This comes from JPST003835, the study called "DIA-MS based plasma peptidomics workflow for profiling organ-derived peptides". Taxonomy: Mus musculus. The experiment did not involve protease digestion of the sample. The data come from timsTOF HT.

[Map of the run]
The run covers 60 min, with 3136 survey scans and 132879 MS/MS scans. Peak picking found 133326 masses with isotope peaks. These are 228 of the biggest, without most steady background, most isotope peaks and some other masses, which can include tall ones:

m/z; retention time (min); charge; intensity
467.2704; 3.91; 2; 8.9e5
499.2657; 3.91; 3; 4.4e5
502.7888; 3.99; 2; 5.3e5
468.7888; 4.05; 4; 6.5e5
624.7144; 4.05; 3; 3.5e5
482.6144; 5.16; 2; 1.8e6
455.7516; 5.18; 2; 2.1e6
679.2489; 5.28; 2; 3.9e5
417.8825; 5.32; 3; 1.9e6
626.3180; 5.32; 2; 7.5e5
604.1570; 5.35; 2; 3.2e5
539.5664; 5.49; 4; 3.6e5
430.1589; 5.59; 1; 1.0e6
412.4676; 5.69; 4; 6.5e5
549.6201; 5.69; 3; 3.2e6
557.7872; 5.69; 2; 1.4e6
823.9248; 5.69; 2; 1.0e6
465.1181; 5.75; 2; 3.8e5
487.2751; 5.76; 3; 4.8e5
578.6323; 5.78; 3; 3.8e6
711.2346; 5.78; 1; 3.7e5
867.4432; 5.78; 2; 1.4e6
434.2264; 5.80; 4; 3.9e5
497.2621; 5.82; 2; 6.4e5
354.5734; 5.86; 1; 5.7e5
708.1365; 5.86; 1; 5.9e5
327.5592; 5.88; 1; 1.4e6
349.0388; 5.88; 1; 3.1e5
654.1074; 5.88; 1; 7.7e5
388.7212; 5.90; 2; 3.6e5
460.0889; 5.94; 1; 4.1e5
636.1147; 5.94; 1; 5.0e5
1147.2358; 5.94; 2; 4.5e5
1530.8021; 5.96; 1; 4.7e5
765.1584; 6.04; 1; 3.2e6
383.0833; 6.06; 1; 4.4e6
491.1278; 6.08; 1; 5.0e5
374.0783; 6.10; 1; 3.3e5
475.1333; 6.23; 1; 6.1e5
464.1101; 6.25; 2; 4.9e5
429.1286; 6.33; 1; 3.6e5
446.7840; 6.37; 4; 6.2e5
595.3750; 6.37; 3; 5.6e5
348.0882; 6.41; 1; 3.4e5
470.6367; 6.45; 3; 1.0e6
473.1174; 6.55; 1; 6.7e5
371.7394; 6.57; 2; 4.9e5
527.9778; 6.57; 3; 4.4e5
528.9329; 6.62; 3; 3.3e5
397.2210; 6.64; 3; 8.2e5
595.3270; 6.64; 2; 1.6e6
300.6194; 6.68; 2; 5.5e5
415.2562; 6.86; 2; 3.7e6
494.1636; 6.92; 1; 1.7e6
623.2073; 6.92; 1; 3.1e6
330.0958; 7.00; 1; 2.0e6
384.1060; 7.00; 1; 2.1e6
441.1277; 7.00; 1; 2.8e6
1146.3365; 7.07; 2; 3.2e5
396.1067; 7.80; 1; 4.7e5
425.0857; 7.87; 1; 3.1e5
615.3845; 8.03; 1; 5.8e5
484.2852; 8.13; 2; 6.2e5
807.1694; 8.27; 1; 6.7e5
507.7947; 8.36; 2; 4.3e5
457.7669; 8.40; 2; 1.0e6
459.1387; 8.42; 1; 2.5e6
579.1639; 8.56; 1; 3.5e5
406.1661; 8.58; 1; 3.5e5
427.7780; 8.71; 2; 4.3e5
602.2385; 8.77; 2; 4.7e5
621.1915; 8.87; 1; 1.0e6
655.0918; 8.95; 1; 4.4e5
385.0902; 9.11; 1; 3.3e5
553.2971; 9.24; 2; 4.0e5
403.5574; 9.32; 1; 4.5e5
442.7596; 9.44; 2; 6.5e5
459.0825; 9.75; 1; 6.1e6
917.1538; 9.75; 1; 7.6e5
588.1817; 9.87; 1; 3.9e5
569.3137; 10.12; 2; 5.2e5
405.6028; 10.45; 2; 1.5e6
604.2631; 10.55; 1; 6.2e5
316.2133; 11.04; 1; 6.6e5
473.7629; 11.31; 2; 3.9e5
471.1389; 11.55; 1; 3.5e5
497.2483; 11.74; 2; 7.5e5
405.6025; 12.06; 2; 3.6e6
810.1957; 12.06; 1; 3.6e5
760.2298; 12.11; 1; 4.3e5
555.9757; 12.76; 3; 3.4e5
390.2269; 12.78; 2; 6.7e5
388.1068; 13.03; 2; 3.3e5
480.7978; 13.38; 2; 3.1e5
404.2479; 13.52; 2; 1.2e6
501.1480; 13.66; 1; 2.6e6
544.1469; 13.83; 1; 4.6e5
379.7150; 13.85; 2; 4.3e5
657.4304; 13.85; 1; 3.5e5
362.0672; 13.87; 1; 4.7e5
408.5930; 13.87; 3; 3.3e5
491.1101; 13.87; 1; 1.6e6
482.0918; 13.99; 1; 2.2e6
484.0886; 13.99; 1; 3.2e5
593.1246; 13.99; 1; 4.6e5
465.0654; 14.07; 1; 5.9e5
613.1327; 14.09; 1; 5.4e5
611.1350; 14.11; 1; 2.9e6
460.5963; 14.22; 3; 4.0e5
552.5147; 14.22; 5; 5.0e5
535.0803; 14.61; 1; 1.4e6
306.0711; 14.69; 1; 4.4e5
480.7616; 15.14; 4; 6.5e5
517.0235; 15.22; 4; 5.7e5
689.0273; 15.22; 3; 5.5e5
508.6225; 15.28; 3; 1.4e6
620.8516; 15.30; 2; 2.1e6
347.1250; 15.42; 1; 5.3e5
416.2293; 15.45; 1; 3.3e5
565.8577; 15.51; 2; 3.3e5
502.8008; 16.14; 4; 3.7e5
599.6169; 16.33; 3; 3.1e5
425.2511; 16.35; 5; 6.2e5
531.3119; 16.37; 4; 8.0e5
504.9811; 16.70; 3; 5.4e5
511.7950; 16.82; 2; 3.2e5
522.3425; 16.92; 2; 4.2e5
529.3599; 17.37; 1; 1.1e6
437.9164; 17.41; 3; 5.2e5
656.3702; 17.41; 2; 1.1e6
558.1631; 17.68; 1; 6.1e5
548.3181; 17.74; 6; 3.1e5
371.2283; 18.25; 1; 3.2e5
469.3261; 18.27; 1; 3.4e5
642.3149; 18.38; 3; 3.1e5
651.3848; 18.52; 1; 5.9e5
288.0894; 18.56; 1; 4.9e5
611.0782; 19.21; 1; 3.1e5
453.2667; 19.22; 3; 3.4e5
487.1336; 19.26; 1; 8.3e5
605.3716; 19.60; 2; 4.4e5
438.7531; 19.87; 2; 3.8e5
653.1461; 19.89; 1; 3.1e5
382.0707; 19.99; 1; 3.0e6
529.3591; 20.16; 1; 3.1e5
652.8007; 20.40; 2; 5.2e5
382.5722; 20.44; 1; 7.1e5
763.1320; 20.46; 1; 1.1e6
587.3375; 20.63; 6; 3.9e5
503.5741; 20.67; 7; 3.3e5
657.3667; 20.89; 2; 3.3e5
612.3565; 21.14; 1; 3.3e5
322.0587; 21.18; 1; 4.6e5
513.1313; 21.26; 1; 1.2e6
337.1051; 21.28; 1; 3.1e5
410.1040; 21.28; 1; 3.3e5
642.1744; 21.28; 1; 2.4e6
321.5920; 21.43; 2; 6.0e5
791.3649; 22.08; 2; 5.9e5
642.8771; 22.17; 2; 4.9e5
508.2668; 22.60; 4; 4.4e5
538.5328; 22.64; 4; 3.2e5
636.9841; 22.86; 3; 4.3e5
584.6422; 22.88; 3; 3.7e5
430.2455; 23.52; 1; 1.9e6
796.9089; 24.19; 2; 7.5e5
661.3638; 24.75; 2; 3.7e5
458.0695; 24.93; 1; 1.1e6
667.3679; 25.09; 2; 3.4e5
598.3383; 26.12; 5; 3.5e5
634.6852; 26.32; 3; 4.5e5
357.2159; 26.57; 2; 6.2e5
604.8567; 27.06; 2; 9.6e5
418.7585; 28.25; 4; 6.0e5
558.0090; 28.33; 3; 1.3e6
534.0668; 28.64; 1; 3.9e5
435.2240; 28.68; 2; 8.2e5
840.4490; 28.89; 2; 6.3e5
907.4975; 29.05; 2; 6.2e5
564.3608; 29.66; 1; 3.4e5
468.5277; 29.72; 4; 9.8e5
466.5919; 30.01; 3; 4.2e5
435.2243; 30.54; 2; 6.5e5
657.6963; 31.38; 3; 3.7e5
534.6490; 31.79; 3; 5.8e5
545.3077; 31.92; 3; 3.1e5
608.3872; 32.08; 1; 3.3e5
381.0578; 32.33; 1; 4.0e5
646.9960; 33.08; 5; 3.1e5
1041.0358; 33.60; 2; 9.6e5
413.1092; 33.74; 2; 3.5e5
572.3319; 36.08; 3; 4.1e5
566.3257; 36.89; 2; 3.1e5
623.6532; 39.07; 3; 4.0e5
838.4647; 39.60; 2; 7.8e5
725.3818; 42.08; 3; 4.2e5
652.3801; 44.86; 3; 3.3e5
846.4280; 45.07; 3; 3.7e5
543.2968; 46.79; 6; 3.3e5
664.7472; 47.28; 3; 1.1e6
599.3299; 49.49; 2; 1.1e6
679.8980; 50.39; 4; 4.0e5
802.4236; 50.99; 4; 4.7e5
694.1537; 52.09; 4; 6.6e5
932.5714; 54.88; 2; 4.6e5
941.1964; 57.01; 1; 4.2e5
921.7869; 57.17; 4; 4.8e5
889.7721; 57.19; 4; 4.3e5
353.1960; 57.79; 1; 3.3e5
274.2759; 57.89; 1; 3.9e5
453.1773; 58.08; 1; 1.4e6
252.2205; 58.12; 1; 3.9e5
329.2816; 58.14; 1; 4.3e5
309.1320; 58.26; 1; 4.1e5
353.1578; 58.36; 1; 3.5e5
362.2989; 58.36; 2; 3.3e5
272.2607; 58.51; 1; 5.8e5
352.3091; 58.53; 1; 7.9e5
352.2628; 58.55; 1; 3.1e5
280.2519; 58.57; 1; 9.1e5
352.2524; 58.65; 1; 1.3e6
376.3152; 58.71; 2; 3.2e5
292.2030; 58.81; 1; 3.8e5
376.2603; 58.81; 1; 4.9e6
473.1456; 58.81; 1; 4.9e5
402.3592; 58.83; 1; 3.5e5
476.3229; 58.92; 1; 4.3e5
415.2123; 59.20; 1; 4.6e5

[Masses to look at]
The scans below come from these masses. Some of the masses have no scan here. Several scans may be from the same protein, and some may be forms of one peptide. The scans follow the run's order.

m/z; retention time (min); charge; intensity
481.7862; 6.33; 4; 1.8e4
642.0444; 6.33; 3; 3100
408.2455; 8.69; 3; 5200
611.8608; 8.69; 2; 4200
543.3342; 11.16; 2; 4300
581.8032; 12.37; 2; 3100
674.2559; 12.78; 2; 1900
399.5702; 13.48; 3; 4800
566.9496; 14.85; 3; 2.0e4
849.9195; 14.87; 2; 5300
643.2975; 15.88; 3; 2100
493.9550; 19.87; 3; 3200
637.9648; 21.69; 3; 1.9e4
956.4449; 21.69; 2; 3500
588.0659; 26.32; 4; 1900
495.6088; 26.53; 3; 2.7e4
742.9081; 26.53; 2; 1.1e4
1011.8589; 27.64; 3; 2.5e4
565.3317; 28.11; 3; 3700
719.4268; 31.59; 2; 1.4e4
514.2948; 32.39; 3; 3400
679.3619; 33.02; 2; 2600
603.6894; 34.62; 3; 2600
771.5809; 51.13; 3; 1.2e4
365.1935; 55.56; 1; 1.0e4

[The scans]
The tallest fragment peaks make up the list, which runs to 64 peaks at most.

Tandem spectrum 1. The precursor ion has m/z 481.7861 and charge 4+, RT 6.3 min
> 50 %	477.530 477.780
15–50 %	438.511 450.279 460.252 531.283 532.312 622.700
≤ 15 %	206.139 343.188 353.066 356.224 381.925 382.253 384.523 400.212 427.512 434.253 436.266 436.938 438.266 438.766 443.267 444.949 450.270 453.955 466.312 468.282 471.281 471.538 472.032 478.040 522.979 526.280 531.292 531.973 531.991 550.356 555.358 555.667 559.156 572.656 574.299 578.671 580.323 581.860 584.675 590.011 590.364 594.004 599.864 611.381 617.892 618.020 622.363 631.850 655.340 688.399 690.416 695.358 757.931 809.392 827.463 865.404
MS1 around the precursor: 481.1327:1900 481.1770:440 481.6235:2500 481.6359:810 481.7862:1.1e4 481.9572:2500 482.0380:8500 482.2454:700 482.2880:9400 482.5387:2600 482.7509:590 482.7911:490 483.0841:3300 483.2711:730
Sequence: RVHRLLRKGNYAERVG (very strong, 99%)
Source protein: Histone H2A type 2-A (Hist2h2aa1, Q6GSS7) (or a close relative)
Marked peaks: 477.530 = parent-NH3(4+), 477.780 = parent-NH3(4+) M+1, 532.312 = b4-NH3, 460.252 = y4, 688.399 = y12(2+), 590.011 = y15(3+), 531.292 = y5, 631.850 = y11(2+), 757.931 = y13-NH3(2+), 531.973 = b13(3+), 865.404 = y8, 466.312 = b7(2+), 550.356 = b9-NH3(2+)

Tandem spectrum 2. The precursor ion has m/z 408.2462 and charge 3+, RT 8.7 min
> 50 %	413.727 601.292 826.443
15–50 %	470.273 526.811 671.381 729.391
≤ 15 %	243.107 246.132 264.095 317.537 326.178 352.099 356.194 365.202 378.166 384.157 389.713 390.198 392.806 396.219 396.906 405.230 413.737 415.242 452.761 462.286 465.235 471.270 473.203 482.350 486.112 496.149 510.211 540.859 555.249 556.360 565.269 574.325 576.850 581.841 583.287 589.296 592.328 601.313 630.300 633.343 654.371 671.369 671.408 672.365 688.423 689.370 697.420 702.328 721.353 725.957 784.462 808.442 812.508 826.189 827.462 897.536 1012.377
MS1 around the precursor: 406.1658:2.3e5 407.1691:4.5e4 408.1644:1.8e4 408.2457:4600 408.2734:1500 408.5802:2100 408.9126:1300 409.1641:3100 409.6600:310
Sequence: AVLLPKKTESH (very strong, 99%)
Source protein: Histone H2A type 2-A (Hist2h2aa1, Q6GSS7) (or a close relative)
Marked peaks: 413.727 = y7(2+), 826.443 = y7, 601.292 = y5, 729.391 = y6, 470.273 = y8(2+), 526.811 = y9(2+), 583.287 = y5-H2O, 473.203 = y4, 808.442 = y7-H2O, 365.202 = y6(2+), 356.194 = y6-H2O(2+), 243.107 = y2

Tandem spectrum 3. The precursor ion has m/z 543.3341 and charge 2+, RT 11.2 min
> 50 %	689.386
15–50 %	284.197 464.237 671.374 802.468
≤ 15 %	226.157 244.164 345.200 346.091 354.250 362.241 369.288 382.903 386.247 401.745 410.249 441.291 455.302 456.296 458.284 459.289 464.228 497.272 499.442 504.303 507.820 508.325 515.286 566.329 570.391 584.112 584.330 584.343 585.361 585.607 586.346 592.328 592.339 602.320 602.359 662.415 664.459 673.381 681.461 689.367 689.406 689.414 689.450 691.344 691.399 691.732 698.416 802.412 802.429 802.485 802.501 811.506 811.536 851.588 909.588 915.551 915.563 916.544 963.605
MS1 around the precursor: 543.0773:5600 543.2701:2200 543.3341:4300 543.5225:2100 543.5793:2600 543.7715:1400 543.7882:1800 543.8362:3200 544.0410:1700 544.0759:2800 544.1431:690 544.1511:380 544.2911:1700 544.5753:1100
Compared with scan 2, this peptide measures about 137.06 Da lighter. Moved by the same mass, divided by the ion's charge: scan 2's y5 to 464.237 (y4 here), y6 to 592.328 (y5 here), y7 to 689.386 (y6 here), y7(2+) to 345.200 (y6(2+) here), y8(2+) to 401.745 (y7(2+) here).
Sequence: AVLLPKKTES (very strong, 99%)
Source protein: Histone H2A type 2-A (Hist2h2aa1, Q6GSS7) (or a close relative)
Marked peaks: 689.386 = y6, 671.374 = y6-H2O, 464.237 = y4, 284.197 = b3, 802.468 = y7, 455.302 = internal-PKKT, 345.200 = y6(2+), 226.157 = internal-PK, 584.343 = internal-PKKTE, 401.745 = y7(2+), 354.250 = internal-PKK, 592.328 = y5, 915.551 = y8, 508.325 = y9(2+) M+1, 507.820 = y9(2+), 851.588 = b8, 458.284 = y8(2+), 963.605 = b9-NH3

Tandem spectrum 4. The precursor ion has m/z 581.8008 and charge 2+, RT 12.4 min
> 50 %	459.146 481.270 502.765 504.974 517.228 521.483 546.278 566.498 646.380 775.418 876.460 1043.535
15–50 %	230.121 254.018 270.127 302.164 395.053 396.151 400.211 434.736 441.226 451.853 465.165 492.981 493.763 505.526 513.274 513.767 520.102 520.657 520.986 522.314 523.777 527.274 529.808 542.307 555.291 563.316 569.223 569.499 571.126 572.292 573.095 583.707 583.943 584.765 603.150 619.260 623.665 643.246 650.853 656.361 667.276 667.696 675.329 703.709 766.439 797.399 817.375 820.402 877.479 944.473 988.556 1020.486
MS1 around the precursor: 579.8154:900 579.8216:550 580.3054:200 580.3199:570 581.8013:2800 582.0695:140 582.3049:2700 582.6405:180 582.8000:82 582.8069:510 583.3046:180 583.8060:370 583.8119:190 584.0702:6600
Sequence: ASQTEGELKVT (very strong, 99%)
Source protein: BolA-like protein 3 (Bola3, Q8CEI1)
Marked peaks: 646.380 = y6, 775.418 = y7, 502.765 = y9(2+), 876.460 = y8, 517.228 = b5, 546.278 = y10(2+), 1043.535 = b10, 944.473 = b9, 513.274 = b10-H2O(2+), 493.763 = y9-H2O(2+), 513.767 = b10-NH3(2+)

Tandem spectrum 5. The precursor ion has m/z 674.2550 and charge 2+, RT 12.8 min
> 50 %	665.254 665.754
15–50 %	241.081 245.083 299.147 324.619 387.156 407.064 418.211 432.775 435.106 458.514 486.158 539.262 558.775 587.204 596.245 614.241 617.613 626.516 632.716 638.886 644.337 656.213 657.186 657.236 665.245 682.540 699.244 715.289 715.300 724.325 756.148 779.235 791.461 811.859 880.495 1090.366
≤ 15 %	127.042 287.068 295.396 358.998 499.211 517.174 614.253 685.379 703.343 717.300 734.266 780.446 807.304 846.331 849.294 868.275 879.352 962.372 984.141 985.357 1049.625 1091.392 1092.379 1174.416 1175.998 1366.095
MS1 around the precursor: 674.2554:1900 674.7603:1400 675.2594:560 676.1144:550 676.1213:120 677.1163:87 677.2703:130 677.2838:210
Sequence: QEEDMTDDLDH (strong, 90%)
Source protein: Glycine N-acyltransferase-like protein Keg1 (Keg1, Q9DCY0)
Marked peaks: 715.289 = y6, 665.245 = parent-H2O(2+), 241.081 = b2-NH3, 614.241 = y5, 846.331 = y7, 734.266 = b6, 849.294 = b7, 499.211 = y4, 1174.416 = b10-H2O

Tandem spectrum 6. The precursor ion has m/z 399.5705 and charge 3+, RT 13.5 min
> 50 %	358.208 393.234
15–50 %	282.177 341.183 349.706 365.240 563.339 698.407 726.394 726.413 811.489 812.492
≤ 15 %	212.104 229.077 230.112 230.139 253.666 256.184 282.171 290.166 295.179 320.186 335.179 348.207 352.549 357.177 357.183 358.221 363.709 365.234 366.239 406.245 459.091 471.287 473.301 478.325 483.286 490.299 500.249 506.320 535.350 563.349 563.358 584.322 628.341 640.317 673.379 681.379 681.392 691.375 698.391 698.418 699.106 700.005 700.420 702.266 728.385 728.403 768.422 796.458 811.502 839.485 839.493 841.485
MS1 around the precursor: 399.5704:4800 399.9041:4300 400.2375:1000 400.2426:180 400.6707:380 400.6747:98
Sequence: RVHIGYLPNK (very strong, 99%)
Source protein: GTP cyclohydrolase 1 (Gch1, Q05915)
Marked peaks: 393.234 = b3, 358.208 = y3, 726.413 = b6, 698.407 = a6, 341.183 = y3-NH3, 563.339 = b5, 282.177 = b5(2+), 812.492 = a7 M+1, 811.489 = a7, 365.240 = a3, 363.709 = b6(2+), 471.287 = y4, 212.104 = internal-PN, 478.325 = a4, 691.375 = y6, 506.320 = b4, 839.485 = b7, 253.666 = b4(2+)

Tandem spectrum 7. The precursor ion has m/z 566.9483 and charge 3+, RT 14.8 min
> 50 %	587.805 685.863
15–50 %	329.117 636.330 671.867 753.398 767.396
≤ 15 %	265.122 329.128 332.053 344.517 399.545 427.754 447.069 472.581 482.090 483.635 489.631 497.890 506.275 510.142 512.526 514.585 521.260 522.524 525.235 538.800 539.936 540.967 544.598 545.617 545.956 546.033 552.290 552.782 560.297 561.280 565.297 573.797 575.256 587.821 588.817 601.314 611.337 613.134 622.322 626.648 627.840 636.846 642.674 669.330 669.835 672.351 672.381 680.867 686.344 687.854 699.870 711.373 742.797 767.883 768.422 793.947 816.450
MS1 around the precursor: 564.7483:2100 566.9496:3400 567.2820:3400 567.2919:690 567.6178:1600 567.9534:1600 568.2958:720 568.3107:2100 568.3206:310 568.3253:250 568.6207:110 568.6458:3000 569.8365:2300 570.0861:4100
Sequence: KGNYAERVGAGAPVYM(ox) (strong, 90%)
Source protein: Histone H2A type 2-A (Hist2h2aa1, Q6GSS7) (or a close relative)
Marked peaks: 685.863 = b14(2+), 587.805 = b12(2+), 767.396 = b15(2+), 329.117 = y2, 636.330 = b13(2+), 545.956 = parent-CH4SO(3+) M+1, 545.617 = parent-CH4SO(3+), 552.290 = b11(2+), 525.235 = y4

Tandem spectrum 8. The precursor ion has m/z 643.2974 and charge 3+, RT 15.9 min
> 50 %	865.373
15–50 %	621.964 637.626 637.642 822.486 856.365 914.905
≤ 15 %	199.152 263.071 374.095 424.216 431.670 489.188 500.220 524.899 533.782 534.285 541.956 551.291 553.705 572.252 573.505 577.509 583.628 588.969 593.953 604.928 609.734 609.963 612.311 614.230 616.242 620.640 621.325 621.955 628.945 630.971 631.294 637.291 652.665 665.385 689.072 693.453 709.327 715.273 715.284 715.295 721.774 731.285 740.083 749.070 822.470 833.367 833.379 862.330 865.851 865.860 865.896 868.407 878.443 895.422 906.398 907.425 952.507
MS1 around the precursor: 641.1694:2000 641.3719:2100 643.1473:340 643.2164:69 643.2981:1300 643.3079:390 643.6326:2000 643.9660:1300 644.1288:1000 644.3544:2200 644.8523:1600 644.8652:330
Sequence: VVIRPQEEDM(ox)TDDLDH (very strong, 99%)
Source protein: Glycine N-acyltransferase-like protein Keg1 (Keg1, Q9DCY0)
Marked peaks: 865.373 = y14(2+), 637.626 = parent-NH3(3+), 856.365 = y14-H2O(2+), 914.905 = y15(2+), 621.964 = parent-CH4SO(3+), 822.486 = b7, 614.230 = y5, 637.291 = parent-H2O(3+), 833.379 = y14-CH4SO(2+), 489.188 = y8(2+), 263.071 = internal-DM(ox), 715.284 = y6, 721.774 = y12-H2O(2+), 534.285 = b9(2+) M+1, 431.670 = y7(2+), 553.705 = y9(2+), 906.398 = y15-NH3(2+), 693.453 = b6, 533.782 = b9(2+), 862.330 = y7

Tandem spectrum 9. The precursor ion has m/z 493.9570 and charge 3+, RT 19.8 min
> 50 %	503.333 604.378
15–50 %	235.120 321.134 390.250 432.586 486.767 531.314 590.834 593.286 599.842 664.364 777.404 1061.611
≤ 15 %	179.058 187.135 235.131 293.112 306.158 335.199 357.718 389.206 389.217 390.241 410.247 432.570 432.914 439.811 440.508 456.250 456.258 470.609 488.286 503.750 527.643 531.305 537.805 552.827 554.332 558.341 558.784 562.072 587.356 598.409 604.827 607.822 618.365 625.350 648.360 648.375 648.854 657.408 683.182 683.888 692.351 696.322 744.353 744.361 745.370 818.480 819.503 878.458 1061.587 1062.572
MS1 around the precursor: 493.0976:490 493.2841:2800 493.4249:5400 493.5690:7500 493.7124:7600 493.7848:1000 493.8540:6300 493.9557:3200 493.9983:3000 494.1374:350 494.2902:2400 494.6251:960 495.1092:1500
Sequence: LAPHPFNVTISKR (very strong, 99%)
Source protein: Cytochrome P450 2U1 (Cyp2u1, Q9CX98)
Marked peaks: 604.378 = y5, 503.333 = y4, 1061.611 = y9, 390.250 = y3, 777.404 = b7, 599.842 = y10(2+), 590.834 = y10-H2O(2+), 593.286 = internal-PHPFN, 587.356 = y5-NH3, 531.305 = y9(2+), 488.286 = parent-NH3(3+), 306.158 = internal-APH, 683.888 = y12(2+), 389.206 = b7(2+), 456.258 = y12(3+), 648.360 = y11(2+), 692.351 = internal-PHPFNV

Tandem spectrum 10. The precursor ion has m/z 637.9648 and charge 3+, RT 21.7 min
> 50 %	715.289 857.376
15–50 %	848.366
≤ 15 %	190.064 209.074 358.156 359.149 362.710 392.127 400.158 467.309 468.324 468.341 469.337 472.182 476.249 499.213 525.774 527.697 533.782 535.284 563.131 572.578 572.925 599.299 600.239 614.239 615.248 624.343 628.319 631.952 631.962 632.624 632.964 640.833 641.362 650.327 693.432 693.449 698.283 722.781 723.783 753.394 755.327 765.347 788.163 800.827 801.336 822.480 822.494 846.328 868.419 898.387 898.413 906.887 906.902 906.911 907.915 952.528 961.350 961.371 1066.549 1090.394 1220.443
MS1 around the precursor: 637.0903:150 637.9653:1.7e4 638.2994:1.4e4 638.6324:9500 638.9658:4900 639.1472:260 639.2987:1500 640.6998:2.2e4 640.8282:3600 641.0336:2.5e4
Against scan 8, the neutral mass is about 16.00 Da lighter. The peaks in common include that scan's b6, b7, b9(2+), y5 and y6. Shifted by that mass, divided by the ion's charge: scan 8's y7 to 846.328, y14(2+) to 857.376, y15(2+) to 906.911.
Sequence: VVIRPQEEDMTDDLDH (very strong, 99%)
Source protein: Glycine N-acyltransferase-like protein Keg1 (Keg1, Q9DCY0)
Marked peaks: 857.376 = y14(2+), 715.289 = y6, 848.366 = y14-H2O(2+), 1066.549 = b9, 499.213 = y4, 906.911 = y15(2+), 468.324 = b4, 693.449 = b6, 822.480 = b7, 614.239 = y5, 533.782 = b9(2+), 961.350 = y8, 722.781 = y12(2+), 846.328 = y7, 898.387 = y15-NH3(2+), 631.962 = parent-H2O(3+), 1090.394 = y9, 472.182 = y8-H2O(2+), 599.299 = b10(2+), 800.827 = y13(2+)

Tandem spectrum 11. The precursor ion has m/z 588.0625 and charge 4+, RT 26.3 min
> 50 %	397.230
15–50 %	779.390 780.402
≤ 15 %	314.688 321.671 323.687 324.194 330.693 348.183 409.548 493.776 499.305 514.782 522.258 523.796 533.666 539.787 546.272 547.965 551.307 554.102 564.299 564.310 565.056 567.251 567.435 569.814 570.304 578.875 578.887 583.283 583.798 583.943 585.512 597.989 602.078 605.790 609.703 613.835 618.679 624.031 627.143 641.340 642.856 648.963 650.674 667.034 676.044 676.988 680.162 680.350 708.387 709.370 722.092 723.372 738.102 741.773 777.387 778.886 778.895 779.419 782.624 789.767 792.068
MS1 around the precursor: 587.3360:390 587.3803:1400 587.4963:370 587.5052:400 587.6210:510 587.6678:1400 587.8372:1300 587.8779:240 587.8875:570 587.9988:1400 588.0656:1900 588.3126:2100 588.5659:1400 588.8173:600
Sequence: APRSPAEAPLHVQSDPRRAFF (strong, 90%)
Source protein: Guanine nucleotide exchange factor subunit RIC1 (Ric1, Q69ZJ7)
Marked peaks: 397.230 = y6(2+), 780.402 = b8, 709.370 = b7, 564.299 = b11(2+), 680.350 = y11(2+), 613.835 = b12(2+), 778.895 = b15(2+), 583.798 = parent-NH3(4+), 570.304 = y20(4+)

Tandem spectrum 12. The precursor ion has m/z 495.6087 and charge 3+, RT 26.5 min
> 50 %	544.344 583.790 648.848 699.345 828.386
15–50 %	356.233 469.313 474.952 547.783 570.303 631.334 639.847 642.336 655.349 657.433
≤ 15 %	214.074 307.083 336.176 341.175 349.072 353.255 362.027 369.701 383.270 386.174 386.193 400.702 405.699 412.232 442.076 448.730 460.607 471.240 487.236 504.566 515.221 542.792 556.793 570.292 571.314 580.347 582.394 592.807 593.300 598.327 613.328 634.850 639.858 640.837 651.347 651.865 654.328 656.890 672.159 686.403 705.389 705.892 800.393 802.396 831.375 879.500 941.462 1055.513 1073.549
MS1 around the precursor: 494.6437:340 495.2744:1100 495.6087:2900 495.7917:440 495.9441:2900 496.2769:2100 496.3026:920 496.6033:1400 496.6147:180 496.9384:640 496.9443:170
Sequence: AIRNDEELNKLLG (very strong, 99%)
Source protein: Histone H2A type 2-A (Hist2h2aa1, Q6GSS7) (or a close relative)
Marked peaks: 828.386 = b7, 648.848 = b11(2+), 699.345 = b6, 544.344 = y5, 583.790 = b10-NH3(2+), 639.847 = b11-H2O(2+), 657.433 = y6, 570.303 = b5, 356.233 = internal-LNK, 642.336 = y11-NH3(2+), 469.313 = internal-LNKL, 705.892 = b12(2+) M+1, 515.221 = internal-RNDE, 705.389 = b12(2+), 941.462 = b8, 800.393 = a7, 1055.513 = b9, 341.175 = b6-H2O(2+), 471.240 = b8(2+)

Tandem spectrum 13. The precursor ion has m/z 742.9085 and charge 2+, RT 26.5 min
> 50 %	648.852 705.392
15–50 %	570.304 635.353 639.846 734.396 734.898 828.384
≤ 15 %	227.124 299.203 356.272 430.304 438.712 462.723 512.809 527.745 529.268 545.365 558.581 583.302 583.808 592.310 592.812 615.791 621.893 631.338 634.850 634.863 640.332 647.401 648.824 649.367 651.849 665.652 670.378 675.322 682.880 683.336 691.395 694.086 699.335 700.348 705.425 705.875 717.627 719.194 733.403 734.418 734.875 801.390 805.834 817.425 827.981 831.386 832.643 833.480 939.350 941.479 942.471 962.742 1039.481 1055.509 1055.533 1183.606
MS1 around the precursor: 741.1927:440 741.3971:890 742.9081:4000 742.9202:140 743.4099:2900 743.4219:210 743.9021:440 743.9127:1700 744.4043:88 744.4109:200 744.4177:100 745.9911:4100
The same neutral mass as scan 12, at another charge and at about the same time. Shared peaks include scan 12's b5, b6, b7, b8, b9, b11(2+) and b12(2+).
Sequence: AIRNDEELNKLLG (very strong, 99%)
Source protein: Histone H2A type 2-A (Hist2h2aa1, Q6GSS7) (or a close relative)
Marked peaks: 648.852 = b11(2+), 705.392 = b12(2+), 639.846 = b11-H2O(2+), 828.384 = b7, 734.898 = parent-NH3(2+) M+1, 570.304 = b5, 734.396 = parent-NH3(2+), 592.812 = b10(2+) M+1, 640.332 = b11-NH3(2+), 592.310 = b10(2+), 941.479 = b8, 1183.606 = b10, 1055.509 = b9, 699.335 = b6, 430.304 = y4, 462.723 = b8-NH3(2+), 583.302 = b10-H2O(2+)

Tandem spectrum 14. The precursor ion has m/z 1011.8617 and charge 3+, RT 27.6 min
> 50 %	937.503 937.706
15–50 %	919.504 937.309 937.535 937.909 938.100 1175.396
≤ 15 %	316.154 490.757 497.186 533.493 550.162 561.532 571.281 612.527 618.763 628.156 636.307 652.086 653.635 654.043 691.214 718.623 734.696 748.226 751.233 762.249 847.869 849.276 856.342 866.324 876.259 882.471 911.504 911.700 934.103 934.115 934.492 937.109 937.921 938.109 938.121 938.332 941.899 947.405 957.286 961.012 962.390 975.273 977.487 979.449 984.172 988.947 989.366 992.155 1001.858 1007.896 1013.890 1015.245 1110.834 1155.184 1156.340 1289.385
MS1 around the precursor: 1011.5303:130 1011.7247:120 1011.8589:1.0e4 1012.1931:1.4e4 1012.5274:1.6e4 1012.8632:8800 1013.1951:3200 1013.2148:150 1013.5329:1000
Sequence: unidentified

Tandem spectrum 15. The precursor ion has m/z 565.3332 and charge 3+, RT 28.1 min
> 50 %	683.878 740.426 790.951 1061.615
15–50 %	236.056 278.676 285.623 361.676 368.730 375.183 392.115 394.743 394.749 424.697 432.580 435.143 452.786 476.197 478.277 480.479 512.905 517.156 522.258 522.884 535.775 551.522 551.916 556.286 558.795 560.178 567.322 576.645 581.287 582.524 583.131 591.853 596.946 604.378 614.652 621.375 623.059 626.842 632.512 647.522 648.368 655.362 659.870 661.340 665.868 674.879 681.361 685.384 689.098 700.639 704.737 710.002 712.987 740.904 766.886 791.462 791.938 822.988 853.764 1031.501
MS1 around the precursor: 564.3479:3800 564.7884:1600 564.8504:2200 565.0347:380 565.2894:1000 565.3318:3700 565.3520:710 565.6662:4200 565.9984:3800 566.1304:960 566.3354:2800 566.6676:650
Relative to scan 9, this peptide measures about 214.13 Da heavier. The peaks in common include scan 9's y5, y9, y11(2+) and y12(2+).
Sequence: LTLAPHPFNVTISKR (strong, 90%)
Source protein: Cytochrome P450 2U1 (Cyp2u1, Q9CX98)
Marked peaks: 740.426 = y13(2+), 1061.615 = y9, 790.951 = y14(2+), 683.878 = y12(2+), 648.368 = y11(2+), 604.378 = y5, 674.879 = y12-H2O(2+)

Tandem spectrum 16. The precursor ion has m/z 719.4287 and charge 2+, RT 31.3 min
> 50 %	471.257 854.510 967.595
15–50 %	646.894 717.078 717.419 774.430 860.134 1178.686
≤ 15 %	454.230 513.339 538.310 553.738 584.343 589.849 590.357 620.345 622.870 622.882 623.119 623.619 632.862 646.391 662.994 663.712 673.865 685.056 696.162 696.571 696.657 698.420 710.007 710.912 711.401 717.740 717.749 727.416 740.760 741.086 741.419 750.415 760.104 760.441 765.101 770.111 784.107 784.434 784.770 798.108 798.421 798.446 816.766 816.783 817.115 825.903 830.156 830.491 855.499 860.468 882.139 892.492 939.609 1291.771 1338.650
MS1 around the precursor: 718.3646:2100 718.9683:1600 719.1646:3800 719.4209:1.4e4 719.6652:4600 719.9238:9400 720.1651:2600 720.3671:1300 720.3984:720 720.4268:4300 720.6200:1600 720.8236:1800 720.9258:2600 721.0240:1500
Sequence: KVTIAQGGVLPNIQ (strong, 90%)
Source protein: Histone H2A type 2-A (Hist2h2aa1, Q6GSS7) (or a close relative)
Marked peaks: 967.595 = b10, 471.257 = y4, 854.510 = b9, 1178.686 = b12, 584.343 = y5, 454.230 = y4-NH3, 698.420 = b7, 646.391 = b13(2+), 513.339 = b5, 589.849 = b12(2+), 710.912 = parent-NH3(2+), 1291.771 = b13

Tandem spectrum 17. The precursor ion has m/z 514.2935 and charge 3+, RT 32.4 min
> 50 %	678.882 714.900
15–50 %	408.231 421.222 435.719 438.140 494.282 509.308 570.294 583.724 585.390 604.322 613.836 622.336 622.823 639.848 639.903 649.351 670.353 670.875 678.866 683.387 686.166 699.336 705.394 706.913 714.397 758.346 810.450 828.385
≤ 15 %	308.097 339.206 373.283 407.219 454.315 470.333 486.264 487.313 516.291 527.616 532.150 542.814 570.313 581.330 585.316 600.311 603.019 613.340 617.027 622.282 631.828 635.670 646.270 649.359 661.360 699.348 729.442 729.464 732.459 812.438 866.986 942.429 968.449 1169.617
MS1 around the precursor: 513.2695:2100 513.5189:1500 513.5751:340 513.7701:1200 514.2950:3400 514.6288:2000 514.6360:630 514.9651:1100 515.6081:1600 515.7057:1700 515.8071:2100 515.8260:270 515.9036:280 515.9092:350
Sequence: LAIRNDEELNKLL (very strong, 99%)
Source protein: Histone H2A type 2-A (Hist2h2aa1, Q6GSS7) (or a close relative)
Marked peaks: 678.882 = y11(2+), 705.394 = b12(2+), 714.397 = y12(2+), 639.848 = b11-H2O(2+), 683.387 = b6, 622.336 = y10(2+), 812.438 = b7, 373.283 = y3, 729.442 = y6, 613.340 = y10-H2O(2+), 454.315 = b4

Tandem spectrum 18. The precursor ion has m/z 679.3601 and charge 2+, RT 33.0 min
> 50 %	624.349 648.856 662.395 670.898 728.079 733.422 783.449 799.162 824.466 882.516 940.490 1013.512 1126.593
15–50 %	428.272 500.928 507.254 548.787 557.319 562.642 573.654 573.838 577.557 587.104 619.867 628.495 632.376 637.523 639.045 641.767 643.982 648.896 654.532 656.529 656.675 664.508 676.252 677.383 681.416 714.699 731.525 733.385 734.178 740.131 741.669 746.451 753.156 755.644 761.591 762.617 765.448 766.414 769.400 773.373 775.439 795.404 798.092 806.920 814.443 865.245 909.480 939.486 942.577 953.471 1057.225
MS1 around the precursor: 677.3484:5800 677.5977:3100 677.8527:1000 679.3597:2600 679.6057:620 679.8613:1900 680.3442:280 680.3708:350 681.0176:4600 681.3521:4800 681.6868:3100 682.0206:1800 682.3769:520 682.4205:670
Sequence: FASLDVTHAALVN (strong, 90%)
Source protein: Glycine N-acyltransferase-like protein Keg1 (Keg1, Q9DCY0)
Marked peaks: 1013.512 = b10, 1126.593 = b11, 824.466 = y8, 624.349 = y6, 939.486 = y9, 507.254 = b10(2+)

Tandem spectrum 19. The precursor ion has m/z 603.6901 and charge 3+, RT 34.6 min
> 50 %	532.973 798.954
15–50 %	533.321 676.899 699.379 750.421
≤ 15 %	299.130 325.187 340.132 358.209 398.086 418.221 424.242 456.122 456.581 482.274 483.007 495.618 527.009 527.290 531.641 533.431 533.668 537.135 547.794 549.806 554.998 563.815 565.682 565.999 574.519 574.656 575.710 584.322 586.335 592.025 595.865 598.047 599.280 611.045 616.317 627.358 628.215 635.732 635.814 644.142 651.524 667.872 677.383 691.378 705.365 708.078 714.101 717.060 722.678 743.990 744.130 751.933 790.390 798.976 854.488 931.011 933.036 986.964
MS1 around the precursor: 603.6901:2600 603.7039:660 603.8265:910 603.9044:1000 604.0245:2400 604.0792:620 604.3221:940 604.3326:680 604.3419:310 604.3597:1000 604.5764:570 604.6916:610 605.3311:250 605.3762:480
Sequence: LVPFVGRVHIGYLPNK (strong, 90%)
Source protein: GTP cyclohydrolase 1 (Gch1, Q05915)
Marked peaks: 798.954 = y14(2+), 532.973 = y14(3+), 676.899 = y12(2+), 750.421 = y13(2+), 691.378 = y6, 627.358 = y11(2+), 358.209 = y3, 325.187 = internal-LPN, 565.999 = y15(3+)

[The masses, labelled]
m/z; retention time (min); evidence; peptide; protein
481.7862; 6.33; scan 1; RVHRLLRKGNYAERVG; Hist2h2aa1 (or a close relative)
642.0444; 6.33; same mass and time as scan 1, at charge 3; RVHRLLRKGNYAERVG; Hist2h2aa1 (or a close relative)
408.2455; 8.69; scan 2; AVLLPKKTESH; Hist2h2aa1 (or a close relative)
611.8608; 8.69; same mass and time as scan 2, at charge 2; AVLLPKKTESH; Hist2h2aa1 (or a close relative)
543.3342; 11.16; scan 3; AVLLPKKTES; Hist2h2aa1 (or a close relative)
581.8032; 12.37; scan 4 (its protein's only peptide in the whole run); ASQTEGELKVT; Bola3 (rests on one peptide)
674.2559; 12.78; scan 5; QEEDMTDDLDH; Keg1
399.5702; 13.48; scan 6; RVHIGYLPNK; Gch1
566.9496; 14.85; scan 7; KGNYAERVGAGAPVYM(ox); Hist2h2aa1 (or a close relative)
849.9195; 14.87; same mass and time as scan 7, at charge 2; KGNYAERVGAGAPVYM(ox); Hist2h2aa1 (or a close relative)
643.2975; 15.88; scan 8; VVIRPQEEDM(ox)TDDLDH; Keg1
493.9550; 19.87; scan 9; LAPHPFNVTISKR; Cyp2u1
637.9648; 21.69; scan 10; VVIRPQEEDMTDDLDH; Keg1
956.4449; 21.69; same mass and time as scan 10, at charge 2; VVIRPQEEDMTDDLDH; Keg1
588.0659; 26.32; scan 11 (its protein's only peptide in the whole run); APRSPAEAPLHVQSDPRRAFF; Ric1 (rests on one peptide)
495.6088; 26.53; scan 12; AIRNDEELNKLLG; Hist2h2aa1 (or a close relative)
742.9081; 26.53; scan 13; AIRNDEELNKLLG; Hist2h2aa1 (or a close relative)
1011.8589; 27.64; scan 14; unlabelled; -
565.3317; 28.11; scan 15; LTLAPHPFNVTISKR; Cyp2u1
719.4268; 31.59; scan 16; KVTIAQGGVLPNIQ; Hist2h2aa1 (or a close relative)
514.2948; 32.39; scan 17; LAIRNDEELNKLL; Hist2h2aa1 (or a close relative)
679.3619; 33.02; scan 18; FASLDVTHAALVN; Keg1
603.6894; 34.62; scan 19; LVPFVGRVHIGYLPNK; Gch1
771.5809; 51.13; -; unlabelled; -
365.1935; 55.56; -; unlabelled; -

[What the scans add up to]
- Scans 1, 2, 3, 7, 12, 13, 16 and 17: 7 peptides of Histone H2A type 2-A (Hist2h2aa1, Q6GSS7). These scans cover residues 30-52 and 86-124 of its 130 residues. Each could also come from a close relative.
- Scans 5, 8, 10 and 18: 3 peptides of Glycine N-acyltransferase-like protein Keg1 (Keg1, Q9DCY0). These scans cover residues 55-70 and 169-181 of its 295 residues.
- Scans 6 and 19: 2 peptides of GTP cyclohydrolase 1 (Gch1, Q05915). These scans cover residues 136-151 of its 241 residues.
- Scans 9 and 15: 2 peptides of Cytochrome P450 2U1 (Cyp2u1, Q9CX98). These scans cover residues 516-530 of its 530 residues.